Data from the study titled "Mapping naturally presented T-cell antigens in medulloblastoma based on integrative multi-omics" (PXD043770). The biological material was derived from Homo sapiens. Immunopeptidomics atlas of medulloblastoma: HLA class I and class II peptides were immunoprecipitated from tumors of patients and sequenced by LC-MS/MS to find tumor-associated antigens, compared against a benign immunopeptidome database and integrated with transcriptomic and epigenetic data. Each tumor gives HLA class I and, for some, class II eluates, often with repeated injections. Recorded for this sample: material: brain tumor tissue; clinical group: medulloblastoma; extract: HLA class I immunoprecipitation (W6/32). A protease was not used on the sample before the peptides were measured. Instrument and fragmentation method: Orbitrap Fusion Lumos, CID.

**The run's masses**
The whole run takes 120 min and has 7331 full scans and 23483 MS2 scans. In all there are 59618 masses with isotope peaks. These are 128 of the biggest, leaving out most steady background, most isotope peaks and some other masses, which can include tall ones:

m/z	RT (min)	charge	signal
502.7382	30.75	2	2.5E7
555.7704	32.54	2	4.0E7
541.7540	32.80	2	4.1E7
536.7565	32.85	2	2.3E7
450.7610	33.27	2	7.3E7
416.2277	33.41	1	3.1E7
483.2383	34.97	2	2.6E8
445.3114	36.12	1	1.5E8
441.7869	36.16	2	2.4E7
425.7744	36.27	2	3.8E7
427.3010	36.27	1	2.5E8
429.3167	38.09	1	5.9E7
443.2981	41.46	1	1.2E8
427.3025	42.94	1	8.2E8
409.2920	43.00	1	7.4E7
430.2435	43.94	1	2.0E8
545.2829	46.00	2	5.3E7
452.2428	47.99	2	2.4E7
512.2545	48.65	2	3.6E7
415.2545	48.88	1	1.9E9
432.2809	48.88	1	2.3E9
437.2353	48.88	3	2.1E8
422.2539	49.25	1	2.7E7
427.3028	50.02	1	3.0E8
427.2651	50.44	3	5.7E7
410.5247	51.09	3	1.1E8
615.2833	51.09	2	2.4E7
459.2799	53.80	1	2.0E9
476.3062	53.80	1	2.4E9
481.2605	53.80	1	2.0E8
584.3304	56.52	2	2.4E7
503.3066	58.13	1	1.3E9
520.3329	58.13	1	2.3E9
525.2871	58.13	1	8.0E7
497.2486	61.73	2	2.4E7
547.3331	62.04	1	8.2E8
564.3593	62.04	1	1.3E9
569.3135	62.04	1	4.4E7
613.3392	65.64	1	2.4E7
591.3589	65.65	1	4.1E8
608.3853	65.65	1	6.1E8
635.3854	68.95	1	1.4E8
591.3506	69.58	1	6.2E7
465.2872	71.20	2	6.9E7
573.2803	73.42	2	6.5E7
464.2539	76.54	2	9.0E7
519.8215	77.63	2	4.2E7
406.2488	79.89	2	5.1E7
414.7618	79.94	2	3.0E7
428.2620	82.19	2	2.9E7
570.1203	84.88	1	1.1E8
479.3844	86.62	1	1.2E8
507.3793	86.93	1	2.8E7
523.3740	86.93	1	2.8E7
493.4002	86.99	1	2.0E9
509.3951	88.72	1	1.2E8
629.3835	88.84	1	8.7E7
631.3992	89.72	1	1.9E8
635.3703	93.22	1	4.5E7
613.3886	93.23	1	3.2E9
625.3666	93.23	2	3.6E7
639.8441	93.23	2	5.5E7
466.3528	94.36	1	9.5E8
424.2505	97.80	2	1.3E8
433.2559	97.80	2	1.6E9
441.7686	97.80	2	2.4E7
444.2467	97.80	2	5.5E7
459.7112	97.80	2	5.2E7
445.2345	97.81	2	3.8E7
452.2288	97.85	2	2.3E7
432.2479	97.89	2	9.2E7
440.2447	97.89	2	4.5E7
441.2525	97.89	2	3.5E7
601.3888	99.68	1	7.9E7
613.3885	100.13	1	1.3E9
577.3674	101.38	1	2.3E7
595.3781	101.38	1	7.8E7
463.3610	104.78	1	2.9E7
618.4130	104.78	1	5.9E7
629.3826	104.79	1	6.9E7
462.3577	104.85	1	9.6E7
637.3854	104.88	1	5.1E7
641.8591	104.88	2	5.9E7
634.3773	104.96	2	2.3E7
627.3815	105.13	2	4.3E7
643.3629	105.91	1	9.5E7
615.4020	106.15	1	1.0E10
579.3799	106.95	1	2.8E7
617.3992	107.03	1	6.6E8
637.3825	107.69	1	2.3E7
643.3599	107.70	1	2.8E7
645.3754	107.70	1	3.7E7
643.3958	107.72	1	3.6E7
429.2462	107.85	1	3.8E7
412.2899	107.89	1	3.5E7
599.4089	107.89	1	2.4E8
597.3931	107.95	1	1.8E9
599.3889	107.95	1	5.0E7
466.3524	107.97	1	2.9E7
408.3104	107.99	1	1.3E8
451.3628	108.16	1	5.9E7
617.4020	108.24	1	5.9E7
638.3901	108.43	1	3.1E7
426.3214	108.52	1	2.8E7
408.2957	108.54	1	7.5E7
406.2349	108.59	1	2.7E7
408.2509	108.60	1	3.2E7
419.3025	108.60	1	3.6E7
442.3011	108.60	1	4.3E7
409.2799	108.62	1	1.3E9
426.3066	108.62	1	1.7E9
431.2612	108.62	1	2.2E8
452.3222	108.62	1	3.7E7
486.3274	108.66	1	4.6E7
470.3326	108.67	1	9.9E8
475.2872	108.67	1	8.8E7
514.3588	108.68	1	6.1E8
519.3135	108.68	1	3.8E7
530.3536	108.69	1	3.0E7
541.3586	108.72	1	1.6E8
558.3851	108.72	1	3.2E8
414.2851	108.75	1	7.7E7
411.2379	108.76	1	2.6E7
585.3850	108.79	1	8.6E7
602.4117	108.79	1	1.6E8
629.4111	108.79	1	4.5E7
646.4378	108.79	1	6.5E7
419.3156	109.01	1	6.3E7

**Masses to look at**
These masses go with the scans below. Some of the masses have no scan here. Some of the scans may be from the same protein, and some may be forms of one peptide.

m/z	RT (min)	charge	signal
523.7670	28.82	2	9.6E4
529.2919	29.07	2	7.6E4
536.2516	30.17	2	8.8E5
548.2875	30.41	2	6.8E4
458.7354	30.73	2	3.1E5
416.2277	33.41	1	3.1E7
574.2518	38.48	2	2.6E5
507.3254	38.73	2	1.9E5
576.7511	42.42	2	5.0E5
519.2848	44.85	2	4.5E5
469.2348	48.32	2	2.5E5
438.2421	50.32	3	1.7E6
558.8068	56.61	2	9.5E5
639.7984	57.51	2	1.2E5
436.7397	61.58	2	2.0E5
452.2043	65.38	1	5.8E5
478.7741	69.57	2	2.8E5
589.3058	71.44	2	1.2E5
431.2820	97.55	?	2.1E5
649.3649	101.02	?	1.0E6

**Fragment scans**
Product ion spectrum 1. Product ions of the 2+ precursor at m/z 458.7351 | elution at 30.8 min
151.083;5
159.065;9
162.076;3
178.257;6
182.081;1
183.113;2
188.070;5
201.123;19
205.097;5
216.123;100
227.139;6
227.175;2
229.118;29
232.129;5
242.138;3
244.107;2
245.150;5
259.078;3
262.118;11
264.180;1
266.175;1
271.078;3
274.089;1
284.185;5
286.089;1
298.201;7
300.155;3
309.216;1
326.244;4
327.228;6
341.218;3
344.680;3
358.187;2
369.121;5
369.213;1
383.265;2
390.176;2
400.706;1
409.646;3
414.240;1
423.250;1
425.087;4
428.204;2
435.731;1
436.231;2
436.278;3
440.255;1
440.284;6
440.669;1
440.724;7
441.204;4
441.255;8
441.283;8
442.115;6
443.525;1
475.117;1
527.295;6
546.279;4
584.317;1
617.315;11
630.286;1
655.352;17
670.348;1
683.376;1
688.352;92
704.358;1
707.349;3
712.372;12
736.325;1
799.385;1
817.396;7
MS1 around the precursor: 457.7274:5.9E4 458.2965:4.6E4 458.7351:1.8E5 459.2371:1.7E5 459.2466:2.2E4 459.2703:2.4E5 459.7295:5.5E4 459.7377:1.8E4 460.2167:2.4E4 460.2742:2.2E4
Likeliest peptide: VEAARGAGW (confidence 0.99)
Source protein: Nicotinate-nucleotide pyrophosphorylase [carboxylating] (QPRT, Q15274)
Annotated peaks: a2 at 201.123, y1 at 205.097, b2 at 229.118, y2-H2O at 244.107, y2 at 262.118, b3 at 300.155, y7++ at 344.680, y4 at 390.176, b5 at 527.295, y5 at 546.279, b6 at 584.317, y6 at 617.315, b7 at 655.352, y7 at 688.352, b8 at 712.372, y8-H2O at 799.385, y8 at 817.396

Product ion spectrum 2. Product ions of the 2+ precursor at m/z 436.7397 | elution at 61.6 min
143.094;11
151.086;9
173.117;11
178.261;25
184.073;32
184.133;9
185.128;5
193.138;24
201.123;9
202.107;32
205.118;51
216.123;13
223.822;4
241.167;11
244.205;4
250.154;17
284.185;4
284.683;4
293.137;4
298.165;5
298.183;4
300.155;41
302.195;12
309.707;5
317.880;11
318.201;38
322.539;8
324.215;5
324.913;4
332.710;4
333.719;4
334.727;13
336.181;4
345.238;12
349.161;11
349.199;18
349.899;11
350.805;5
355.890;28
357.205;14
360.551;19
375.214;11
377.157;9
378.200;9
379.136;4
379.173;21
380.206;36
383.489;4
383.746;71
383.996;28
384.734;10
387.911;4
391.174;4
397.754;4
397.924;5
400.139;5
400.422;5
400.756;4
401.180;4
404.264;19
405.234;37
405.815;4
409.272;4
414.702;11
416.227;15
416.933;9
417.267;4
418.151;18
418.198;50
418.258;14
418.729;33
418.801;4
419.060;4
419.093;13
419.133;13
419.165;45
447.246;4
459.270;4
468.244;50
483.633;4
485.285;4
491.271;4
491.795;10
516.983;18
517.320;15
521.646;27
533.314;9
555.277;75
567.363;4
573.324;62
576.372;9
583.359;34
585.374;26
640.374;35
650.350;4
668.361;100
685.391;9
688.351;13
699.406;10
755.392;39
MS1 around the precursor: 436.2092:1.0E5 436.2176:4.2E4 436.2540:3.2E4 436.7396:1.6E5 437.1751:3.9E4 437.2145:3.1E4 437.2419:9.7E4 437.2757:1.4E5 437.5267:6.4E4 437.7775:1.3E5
Likeliest peptide: ALDPASISV (confidence 0.99)
Source protein: DCN1-like protein 1 (DCUN1D1, Q96GG9)
Annotated peaks: b2 at 185.128, y2 at 205.118, b3 at 300.155, y3 at 318.201, y4 at 405.234, b5 at 468.244, b6 at 555.277, y6 at 573.324, b7-H2O at 650.350, b7 at 668.361, y7 at 688.351, b8 at 755.392

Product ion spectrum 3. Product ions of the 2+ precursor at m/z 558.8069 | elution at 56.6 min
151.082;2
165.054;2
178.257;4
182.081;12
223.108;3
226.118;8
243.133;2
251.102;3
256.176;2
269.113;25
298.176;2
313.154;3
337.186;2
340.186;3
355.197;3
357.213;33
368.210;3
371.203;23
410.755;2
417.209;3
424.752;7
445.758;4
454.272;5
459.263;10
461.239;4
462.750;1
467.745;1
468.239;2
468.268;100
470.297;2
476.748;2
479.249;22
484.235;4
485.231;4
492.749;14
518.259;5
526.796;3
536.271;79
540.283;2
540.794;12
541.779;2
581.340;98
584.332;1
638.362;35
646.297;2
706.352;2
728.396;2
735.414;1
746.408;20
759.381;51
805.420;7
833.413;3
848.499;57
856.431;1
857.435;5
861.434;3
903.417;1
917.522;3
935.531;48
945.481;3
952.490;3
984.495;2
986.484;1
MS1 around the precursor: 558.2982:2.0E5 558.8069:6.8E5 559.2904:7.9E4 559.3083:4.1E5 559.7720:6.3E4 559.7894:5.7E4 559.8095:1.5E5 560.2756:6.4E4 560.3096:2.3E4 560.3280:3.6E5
Likeliest peptide: RVDPIGPLSY (confidence 0.99)
Source protein: DmX-like protein 2 (DMXL2, Q8TDJ6)
Annotated peaks: y1 at 182.081, y2-H2O at 251.102, b2 at 256.176, y2 at 269.113, internal PLS at 298.176, internal GPLS at 355.197, b7++ at 368.210, b3 at 371.203, b8++ at 424.752, b9-H2O++ at 459.263, y4-H2O at 461.239, b9++ at 468.268, y4 at 479.249, y5-H2O at 518.259, y5 at 536.271, b5 at 581.340, b6 at 638.362, y7-H2O at 728.396, b7 at 735.414, y7 at 746.408, b8 at 848.499, y8 at 861.434, b9-H2O at 917.522, b9 at 935.531

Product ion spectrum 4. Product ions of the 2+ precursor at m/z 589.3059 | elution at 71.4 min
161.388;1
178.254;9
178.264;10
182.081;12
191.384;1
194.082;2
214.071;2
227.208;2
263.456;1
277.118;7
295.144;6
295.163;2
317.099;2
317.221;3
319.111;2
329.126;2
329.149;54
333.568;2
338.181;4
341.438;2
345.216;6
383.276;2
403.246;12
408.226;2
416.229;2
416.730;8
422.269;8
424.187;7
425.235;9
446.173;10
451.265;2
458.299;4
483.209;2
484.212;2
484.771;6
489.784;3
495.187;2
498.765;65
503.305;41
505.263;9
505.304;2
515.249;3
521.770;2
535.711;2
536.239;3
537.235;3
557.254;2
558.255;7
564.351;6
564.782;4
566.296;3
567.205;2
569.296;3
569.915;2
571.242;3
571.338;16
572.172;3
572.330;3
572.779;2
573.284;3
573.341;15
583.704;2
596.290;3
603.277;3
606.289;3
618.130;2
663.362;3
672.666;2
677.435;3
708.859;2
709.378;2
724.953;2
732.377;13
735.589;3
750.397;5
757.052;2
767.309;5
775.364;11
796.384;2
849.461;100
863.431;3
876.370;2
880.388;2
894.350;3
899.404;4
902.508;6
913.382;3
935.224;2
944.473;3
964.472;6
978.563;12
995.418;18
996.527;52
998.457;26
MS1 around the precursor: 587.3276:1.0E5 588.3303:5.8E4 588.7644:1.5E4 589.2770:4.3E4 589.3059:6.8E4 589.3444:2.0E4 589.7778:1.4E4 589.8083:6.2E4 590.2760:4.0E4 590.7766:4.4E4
Likeliest peptide: RVFPYSVFY (confidence 0.99)
Source protein: NPC intracellular cholesterol transporter 1 (NPC1, O15118)
Annotated peaks: y1 at 182.081, y2 at 329.149, b3 at 403.246, b7-H2O++ at 416.229, b7++ at 425.235, b8++ at 498.765, y4 at 515.249, b5 at 663.362, b6-H2O at 732.377, b6 at 750.397, y6 at 775.364, b7 at 849.461, b8 at 996.527

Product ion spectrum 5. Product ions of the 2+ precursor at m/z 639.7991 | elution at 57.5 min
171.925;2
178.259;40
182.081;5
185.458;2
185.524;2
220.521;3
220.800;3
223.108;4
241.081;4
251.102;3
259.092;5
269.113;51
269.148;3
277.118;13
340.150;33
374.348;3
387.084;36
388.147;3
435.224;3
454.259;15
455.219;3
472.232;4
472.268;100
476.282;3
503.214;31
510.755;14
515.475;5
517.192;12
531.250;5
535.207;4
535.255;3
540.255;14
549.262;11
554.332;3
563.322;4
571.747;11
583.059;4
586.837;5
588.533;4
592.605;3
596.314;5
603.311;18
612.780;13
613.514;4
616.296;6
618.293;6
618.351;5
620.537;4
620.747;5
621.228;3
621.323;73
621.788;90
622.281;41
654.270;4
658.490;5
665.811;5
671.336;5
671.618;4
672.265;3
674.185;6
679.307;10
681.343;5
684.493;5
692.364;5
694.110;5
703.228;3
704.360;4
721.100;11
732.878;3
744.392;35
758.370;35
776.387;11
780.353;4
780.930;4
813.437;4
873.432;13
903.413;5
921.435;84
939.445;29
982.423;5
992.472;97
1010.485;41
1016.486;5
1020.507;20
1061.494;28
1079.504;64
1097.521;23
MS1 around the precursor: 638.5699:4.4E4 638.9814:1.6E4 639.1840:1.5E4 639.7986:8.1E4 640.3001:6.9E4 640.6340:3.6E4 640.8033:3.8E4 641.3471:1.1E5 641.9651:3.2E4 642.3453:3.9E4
Likeliest peptide: EEFEKLYASY (confidence 0.99)
Source protein: Ribonucleoside-diphosphate reductase large subunit (RRM1, P23921)
Annotated peaks: y1 at 182.081, b2-H2O at 241.081, y2-H2O at 251.102, b2 at 259.092, y2 at 269.113, internal EF at 277.118, y3 at 340.150, b3-H2O at 388.147, internal LYAS at 435.224, y4 at 503.214, y8++ at 510.755, b4-H2O at 517.192, b4 at 535.207, b9-H2O++ at 540.255, b9++ at 549.262, y5 at 616.296, y6 at 744.392, b6-H2O at 758.370, b6 at 776.387, y7 at 873.432, b7-H2O at 921.435, b7 at 939.445, b8-H2O at 992.472, b8 at 1010.485, y8 at 1020.507, b9-H2O at 1079.504, b9 at 1097.521

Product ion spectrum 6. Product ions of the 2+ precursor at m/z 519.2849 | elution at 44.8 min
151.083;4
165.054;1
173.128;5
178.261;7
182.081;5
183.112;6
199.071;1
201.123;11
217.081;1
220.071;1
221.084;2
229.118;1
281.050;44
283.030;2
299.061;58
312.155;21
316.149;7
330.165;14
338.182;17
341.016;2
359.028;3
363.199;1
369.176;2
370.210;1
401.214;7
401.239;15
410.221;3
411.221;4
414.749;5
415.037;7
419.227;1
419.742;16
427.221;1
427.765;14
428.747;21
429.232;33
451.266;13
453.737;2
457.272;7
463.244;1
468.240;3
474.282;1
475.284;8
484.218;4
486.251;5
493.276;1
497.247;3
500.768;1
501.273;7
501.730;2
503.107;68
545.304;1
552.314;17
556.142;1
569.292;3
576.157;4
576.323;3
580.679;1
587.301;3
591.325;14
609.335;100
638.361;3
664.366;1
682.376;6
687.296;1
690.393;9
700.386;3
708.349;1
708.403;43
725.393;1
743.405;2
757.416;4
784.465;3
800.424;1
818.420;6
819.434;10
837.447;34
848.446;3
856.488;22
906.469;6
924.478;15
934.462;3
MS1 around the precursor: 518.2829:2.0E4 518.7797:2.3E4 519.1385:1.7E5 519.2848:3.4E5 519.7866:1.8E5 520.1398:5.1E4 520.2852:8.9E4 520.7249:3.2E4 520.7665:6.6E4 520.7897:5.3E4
Likeliest peptide: ISEVGTIRY (confidence 0.99)
Source protein: Bone morphogenetic protein receptor type-2 (BMPR2, Q13873)
Annotated peaks: a2 at 173.128, y1 at 182.081, b2-H2O at 183.112, internal SE-H2O at 199.071, b2 at 201.123, internal SE at 217.081, internal EV at 229.118, b3-H2O at 312.155, internal SEV at 316.149, b3 at 330.165, y2 at 338.182, a4 at 401.239, y7-H2O++ at 410.221, b4-H2O at 411.221, y7++ at 419.227, b8-H2O++ at 419.742, b8++ at 428.747, b4 at 429.232, y3 at 451.266, y8-H2O++ at 453.737, b5-H2O at 468.240, b5 at 486.251, y4 at 552.314, b6-H2O at 569.292, b6 at 587.301, y5-H2O at 591.325, y5 at 609.335, b7-H2O at 682.376, y6-H2O at 690.393, b7 at 700.386, y6 at 708.403, y7-H2O at 819.434, y7 at 837.447, b8 at 856.488, y8-H2O at 906.469, y8 at 924.478

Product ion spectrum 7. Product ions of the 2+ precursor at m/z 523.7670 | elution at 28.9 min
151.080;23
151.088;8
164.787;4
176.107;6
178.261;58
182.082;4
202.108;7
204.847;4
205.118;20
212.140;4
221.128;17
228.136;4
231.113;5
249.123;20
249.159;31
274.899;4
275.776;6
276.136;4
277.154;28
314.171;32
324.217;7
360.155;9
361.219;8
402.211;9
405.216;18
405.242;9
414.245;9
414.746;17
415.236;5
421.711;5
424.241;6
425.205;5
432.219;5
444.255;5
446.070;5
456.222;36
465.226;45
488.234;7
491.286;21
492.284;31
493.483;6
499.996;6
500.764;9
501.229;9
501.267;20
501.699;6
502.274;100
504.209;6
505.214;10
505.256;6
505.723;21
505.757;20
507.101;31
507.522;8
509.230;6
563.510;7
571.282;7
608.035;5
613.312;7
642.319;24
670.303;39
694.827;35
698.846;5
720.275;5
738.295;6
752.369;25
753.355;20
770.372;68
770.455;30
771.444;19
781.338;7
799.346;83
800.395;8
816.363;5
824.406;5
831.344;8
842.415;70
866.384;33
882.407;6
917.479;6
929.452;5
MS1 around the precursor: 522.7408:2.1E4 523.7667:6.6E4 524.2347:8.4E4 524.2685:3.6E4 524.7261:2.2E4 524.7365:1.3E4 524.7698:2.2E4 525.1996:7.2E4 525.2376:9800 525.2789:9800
Likeliest peptide: YLQAHTQSV (confidence 0.99)
Source protein: ETS domain-containing transcription factor ERF (ERF, P50548)
Annotated peaks: y2 at 205.118, a2 at 249.159, b2 at 277.154, b3 at 405.216, b7++ at 421.711, b8-H2O++ at 456.222, b8++ at 465.226, y5 at 571.282, b5 at 613.312, y6 at 642.319, y7-H2O at 752.369, y7-NH3 at 753.355, y7 at 770.372, b7-H2O at 824.406, b7 at 842.415, b8 at 929.452
Probably co-isolated: FTEGSTDKY, 2+, precursor 524.23. Ions: y1 at 182.082, b2 at 249.123, y3 at 425.205, y6 at 670.303, b7 at 738.295, y7 at 799.346, b8 at 866.384

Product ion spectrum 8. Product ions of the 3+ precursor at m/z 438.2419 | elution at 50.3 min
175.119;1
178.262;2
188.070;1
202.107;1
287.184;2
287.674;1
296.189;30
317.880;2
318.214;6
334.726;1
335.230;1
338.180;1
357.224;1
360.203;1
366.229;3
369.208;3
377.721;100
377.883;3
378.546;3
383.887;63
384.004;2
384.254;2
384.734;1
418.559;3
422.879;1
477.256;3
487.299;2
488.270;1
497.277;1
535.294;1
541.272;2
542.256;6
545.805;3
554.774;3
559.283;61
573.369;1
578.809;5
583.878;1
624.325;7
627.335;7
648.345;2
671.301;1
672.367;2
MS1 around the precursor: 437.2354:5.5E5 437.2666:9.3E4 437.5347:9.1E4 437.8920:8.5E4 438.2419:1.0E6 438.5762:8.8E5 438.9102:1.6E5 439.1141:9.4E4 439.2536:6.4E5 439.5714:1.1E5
Likeliest peptide: RSLSDLFRRY (confidence 0.99)
Source protein: Transforming acidic coiled-coil-containing protein 1 (TACC1, O75410)
Annotated peaks: y2 at 338.180, b3 at 357.224, y5-NH3++ at 369.208, y5++ at 377.721, y3-NH3 at 477.256, b8++ at 488.270, y8++ at 535.294, b5-H2O at 541.272, b5-NH3 at 542.256, b5 at 559.283, y9++ at 578.809, y4-NH3 at 624.325, b6 at 672.367

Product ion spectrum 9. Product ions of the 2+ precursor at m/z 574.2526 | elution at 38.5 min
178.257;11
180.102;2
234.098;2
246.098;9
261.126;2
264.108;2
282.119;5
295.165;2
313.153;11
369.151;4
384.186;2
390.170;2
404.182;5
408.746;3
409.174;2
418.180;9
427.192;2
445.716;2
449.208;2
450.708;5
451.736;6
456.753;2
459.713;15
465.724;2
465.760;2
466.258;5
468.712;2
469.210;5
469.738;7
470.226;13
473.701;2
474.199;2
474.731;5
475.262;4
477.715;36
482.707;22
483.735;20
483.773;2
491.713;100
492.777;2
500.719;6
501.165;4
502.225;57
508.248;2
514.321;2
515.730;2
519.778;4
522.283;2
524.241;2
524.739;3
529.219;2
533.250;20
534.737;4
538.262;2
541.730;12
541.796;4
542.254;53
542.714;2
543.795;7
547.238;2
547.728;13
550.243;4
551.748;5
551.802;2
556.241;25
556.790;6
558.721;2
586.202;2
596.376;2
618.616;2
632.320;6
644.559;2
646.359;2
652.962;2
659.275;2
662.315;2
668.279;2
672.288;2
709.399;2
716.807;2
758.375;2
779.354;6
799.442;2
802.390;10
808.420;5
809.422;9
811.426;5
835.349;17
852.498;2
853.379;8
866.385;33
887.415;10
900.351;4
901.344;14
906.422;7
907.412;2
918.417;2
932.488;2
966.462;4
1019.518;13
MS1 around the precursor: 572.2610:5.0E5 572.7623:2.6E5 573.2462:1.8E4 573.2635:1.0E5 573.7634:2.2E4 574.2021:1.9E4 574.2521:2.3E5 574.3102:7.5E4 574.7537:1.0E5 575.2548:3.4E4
Likeliest peptide: GSHSM(ox)RYFF (confidence 0.99)
Source protein: HLA class I histocompatibility antigen, A alpha chain (HLA-A, P04439)
Annotated peaks: b3-H2O at 264.108, b3 at 282.119, y2 at 313.153, b4 at 369.151, b7-H2O++ at 409.174, b7++ at 418.180, y7-CH4SO++ at 470.226, b8-H2O++ at 482.707, b8++ at 491.713, y7++ at 502.225, parent-CH4SO++ at 542.254, y4 at 632.320, b6 at 672.288, y5 at 779.354, y6-CH4SO at 802.390, b7 at 835.349, y6 at 866.385, b8-CH4SO at 918.417

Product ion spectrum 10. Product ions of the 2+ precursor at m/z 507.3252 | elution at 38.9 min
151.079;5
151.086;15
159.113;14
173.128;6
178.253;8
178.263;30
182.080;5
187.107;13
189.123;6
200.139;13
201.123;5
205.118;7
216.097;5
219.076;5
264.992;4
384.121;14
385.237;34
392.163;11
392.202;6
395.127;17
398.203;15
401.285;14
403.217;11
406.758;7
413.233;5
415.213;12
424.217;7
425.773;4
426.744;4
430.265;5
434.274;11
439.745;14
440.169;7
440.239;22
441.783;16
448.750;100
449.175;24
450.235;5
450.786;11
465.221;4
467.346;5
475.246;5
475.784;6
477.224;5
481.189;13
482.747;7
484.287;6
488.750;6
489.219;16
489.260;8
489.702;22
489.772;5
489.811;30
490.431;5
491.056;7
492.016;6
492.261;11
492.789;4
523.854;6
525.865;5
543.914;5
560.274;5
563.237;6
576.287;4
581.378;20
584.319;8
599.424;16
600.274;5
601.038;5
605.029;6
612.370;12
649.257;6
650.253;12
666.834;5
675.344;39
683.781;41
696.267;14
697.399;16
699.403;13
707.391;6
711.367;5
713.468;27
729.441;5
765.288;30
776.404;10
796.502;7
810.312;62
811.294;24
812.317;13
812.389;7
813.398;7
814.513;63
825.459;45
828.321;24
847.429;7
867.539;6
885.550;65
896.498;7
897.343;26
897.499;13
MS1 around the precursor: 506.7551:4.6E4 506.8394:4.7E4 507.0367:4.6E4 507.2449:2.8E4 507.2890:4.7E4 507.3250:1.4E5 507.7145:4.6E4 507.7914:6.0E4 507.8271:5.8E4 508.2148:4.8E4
Likeliest peptide: no confident match

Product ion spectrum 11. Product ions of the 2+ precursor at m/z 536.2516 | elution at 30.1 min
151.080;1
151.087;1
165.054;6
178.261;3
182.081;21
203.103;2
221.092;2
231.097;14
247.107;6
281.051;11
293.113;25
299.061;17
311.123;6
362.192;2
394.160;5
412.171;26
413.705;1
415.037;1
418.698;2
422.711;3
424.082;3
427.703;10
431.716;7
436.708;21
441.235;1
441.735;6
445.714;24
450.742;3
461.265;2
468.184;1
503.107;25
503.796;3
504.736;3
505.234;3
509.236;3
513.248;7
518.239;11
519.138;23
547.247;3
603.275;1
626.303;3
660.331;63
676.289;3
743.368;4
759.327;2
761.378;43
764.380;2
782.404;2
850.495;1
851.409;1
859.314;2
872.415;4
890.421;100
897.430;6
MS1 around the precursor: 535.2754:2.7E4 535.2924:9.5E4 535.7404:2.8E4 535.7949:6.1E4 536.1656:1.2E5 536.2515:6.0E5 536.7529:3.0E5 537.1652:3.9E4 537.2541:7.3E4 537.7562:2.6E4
Likeliest peptide: SSDRTITEY (confidence 0.99)
Source protein: Glycogen phosphorylase, brain form (PYGB, P11216)
Annotated peaks: y1 at 182.081, internal TE-CO at 203.103, internal TE at 231.097, y2-H2O at 293.113, y2 at 311.123, y3-H2O at 394.160, y3 at 412.171, b8-H2O++ at 436.708, b8++ at 445.714, b5 at 547.247, y5 at 626.303, b6 at 660.331, b7-H2O at 743.368, b7 at 761.378, y6 at 782.404, b8-H2O at 872.415, b8 at 890.421, y7 at 897.430

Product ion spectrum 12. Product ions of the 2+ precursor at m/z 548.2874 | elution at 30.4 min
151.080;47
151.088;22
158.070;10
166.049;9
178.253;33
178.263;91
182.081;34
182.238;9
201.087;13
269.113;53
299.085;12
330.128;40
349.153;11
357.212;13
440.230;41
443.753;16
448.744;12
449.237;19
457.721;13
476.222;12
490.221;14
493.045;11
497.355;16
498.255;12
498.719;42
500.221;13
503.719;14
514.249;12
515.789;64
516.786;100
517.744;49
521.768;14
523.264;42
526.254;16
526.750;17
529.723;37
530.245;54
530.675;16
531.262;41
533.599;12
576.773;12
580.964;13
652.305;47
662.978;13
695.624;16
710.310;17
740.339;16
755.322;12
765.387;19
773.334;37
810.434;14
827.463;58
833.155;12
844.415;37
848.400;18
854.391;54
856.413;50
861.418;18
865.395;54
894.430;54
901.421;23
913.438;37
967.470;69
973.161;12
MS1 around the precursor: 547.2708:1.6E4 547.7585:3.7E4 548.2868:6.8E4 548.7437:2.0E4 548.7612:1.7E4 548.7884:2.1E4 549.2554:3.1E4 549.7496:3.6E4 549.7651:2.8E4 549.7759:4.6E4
Likeliest peptide: KLDKDNLSY (confidence 0.99)
Source protein: Astrocytic phosphoprotein PEA-15 (PEA15, Q15121)
Annotated peaks: y1 at 182.081, y2 at 269.113, b3 at 357.212, b8-H2O++ at 448.744, b8-NH3++ at 449.237, b7-NH3 at 810.434, b7 at 827.463, y7 at 854.391, y8 at 967.470
Probably co-isolated: AEELERQGY, 2+, precursor 547.76. Ions: b2 at 201.087, b3 at 330.128, y4 at 523.264, y5 at 652.305, y6 at 765.387, b7 at 856.413, y7 at 894.430, b8 at 913.438

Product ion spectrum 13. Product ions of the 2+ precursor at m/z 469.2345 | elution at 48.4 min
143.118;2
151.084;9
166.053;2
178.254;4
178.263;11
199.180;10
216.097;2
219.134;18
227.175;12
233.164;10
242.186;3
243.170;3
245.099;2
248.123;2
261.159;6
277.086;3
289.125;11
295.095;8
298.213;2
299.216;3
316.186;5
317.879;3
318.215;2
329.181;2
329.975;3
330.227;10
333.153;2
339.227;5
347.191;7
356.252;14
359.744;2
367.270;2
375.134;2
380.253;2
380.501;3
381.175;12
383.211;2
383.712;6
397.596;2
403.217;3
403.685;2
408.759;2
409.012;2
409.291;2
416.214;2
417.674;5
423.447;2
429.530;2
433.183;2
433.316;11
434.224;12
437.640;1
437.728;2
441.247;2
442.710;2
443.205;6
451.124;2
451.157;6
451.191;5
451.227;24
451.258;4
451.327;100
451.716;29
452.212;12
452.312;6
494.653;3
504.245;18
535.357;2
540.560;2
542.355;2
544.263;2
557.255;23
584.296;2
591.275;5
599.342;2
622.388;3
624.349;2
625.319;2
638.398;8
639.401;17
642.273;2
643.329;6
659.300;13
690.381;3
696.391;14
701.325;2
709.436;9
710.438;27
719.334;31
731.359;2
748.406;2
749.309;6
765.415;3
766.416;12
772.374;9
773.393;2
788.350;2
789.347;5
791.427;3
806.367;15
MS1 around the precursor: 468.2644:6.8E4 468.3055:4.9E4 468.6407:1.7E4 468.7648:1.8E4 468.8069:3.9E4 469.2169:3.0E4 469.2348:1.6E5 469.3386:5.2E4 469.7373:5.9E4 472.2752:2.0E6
Likeliest peptide: FIDQSQSL (confidence 0.98)
Source protein: Ribonucleoside-diphosphate reductase large subunit (RRM1, P23921)
Annotated peaks: y2 at 219.134, a2 at 233.164, b2 at 261.159, y3-H2O at 329.181, y3 at 347.191, y4-H2O at 416.214, y4 at 434.224, b4 at 504.245, b5 at 591.275, y6-H2O at 659.300, b6-H2O at 701.325, b6 at 719.334, b7-H2O at 788.350, b7-NH3 at 789.347, b7 at 806.367

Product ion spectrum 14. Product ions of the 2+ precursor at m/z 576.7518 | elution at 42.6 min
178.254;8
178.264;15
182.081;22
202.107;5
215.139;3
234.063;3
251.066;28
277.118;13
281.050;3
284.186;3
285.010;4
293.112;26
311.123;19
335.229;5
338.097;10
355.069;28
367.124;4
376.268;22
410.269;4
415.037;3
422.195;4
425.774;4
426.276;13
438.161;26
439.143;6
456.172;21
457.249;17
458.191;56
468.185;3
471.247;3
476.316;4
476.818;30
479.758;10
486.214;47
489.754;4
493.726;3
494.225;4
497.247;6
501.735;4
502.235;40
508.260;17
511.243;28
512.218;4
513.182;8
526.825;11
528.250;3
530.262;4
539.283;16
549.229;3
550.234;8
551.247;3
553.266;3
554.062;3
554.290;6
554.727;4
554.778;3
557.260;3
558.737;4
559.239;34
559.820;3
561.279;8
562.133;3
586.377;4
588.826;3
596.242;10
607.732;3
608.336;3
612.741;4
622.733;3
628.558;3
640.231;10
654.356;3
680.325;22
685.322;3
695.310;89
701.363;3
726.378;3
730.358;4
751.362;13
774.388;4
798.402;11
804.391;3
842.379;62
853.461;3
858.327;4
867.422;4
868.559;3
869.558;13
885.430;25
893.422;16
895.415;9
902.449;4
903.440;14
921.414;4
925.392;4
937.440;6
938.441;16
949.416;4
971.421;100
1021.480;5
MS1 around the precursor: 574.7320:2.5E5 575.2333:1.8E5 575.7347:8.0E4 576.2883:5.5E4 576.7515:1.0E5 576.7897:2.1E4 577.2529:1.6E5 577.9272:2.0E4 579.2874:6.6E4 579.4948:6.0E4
Likeliest peptide: HSDQQVFEY (confidence 0.99)
Source protein: U3 small nucleolar RNA-associated protein 4 homolog (UTP4, Q969X6)
Annotated peaks: y1 at 182.081, y2-H2O at 293.112, y2 at 311.123, y3 at 458.191, b4 at 468.185, b8++ at 486.214, y4 at 557.260, b5 at 596.242, y5 at 685.322, b6 at 695.310, b7 at 842.379, b8 at 971.421

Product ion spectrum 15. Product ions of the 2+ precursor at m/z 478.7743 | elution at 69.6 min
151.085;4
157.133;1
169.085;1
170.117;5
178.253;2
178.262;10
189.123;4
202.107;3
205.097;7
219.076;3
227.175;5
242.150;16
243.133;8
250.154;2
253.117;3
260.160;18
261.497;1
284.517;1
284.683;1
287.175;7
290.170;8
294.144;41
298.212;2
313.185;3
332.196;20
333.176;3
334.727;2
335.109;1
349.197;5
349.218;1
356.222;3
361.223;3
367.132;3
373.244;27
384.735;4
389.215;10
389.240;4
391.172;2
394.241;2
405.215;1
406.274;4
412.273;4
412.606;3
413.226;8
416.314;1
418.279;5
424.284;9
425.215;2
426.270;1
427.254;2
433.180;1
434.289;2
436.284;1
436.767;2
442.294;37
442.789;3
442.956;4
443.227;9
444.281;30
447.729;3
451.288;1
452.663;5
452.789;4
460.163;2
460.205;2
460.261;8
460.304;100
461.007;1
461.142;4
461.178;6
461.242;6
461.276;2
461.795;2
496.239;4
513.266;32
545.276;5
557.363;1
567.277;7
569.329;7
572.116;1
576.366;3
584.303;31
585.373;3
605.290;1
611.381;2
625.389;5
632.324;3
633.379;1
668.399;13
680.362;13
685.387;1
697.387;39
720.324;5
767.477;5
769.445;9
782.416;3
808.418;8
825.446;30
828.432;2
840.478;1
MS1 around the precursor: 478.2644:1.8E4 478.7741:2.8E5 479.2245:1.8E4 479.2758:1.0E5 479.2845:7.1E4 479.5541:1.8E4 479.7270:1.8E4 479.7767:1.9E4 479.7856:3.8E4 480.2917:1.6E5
Likeliest peptide: VADNLAIQL (confidence 0.99)
Source protein: Interleukin enhancer-binding factor 3 (ILF3, Q12906)
Annotated peaks: y2-H2O at 242.150, y2-NH3 at 243.133, y2 at 260.160, internal LAI at 298.212, internal AIQ at 313.185, y3 at 373.244, y4-H2O at 426.270, y4-NH3 at 427.254, y4 at 444.281, b5-NH3 at 496.239, b5 at 513.266, y5 at 557.363, b6-NH3 at 567.277, b6 at 584.303, b7-NH3 at 680.362, b7 at 697.387, b8-NH3 at 808.418, b8 at 825.446
Probably co-isolated: ILVDQVTGI, 2+, precursor 479.28. Ions: y2 at 189.123, b2 at 227.175, y3 at 290.170, y4 at 389.240, b5 at 569.329, y6 at 632.324, b6 at 668.399, b7 at 769.445

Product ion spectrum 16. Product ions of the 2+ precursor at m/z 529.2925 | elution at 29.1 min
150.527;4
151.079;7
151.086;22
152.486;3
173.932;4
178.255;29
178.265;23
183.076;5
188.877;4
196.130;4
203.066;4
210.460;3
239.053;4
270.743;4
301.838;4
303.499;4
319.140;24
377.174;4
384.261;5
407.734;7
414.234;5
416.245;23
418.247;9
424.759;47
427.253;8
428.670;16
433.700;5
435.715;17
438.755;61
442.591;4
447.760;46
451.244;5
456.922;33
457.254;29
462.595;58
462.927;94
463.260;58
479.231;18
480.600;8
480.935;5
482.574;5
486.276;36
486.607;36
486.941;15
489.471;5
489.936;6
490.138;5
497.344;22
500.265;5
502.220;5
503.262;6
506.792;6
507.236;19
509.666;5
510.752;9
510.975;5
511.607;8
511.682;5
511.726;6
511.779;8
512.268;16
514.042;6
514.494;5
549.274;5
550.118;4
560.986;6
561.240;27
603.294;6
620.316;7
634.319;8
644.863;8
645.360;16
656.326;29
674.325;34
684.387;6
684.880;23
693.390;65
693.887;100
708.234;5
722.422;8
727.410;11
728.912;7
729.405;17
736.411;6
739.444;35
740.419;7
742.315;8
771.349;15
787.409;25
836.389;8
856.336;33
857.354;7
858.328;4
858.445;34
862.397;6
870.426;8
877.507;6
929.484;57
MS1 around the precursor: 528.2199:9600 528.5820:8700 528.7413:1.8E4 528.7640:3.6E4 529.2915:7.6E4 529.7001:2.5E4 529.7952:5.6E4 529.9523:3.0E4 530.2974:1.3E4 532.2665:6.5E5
Likeliest peptide: KAALLNQHY (confidence 0.99)
Source protein: Bifunctional glutamate/proline--tRNA ligase (EPRS1, P07814)
Annotated peaks: y2 at 319.140, b4 at 384.261, b8++ at 438.755, b5 at 497.344, y4 at 561.240, y5 at 674.325, b7-NH3 at 722.422, b7 at 739.444, y6 at 787.409, y7 at 858.445, y8 at 929.484

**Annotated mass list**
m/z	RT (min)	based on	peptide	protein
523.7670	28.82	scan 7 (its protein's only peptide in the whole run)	YLQAHTQSV	ERF (rests on one peptide)
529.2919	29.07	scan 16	KAALLNQHY	EPRS1
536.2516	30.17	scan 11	SSDRTITEY	PYGB
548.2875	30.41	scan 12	KLDKDNLSY	PEA15
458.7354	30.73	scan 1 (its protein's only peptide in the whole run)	VEAARGAGW	QPRT (rests on one peptide)
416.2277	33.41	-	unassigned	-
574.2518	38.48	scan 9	GSHSM(ox)RYFF	HLA-A
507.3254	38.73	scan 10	unassigned	-
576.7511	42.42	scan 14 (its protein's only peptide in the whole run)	HSDQQVFEY	UTP4 (rests on one peptide)
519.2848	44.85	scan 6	ISEVGTIRY	BMPR2
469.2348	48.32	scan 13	FIDQSQSL	RRM1
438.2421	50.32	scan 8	RSLSDLFRRY	TACC1
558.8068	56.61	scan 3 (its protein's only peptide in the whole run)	RVDPIGPLSY	DMXL2 (rests on one peptide)
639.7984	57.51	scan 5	EEFEKLYASY	RRM1
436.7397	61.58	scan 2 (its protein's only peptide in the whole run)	ALDPASISV	DCUN1D1 (rests on one peptide)
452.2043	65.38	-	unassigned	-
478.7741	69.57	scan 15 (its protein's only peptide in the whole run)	VADNLAIQL	ILF3 (rests on one peptide)
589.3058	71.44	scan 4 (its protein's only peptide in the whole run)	RVFPYSVFY	NPC1 (rests on one peptide)
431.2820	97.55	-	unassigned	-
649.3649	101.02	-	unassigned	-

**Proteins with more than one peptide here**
- Scans 5 and 13: 2 peptides of Ribonucleoside-diphosphate reductase large subunit (RRM1, P23921). These scans cover residues 365-374 and 701-708 of its 792 residues.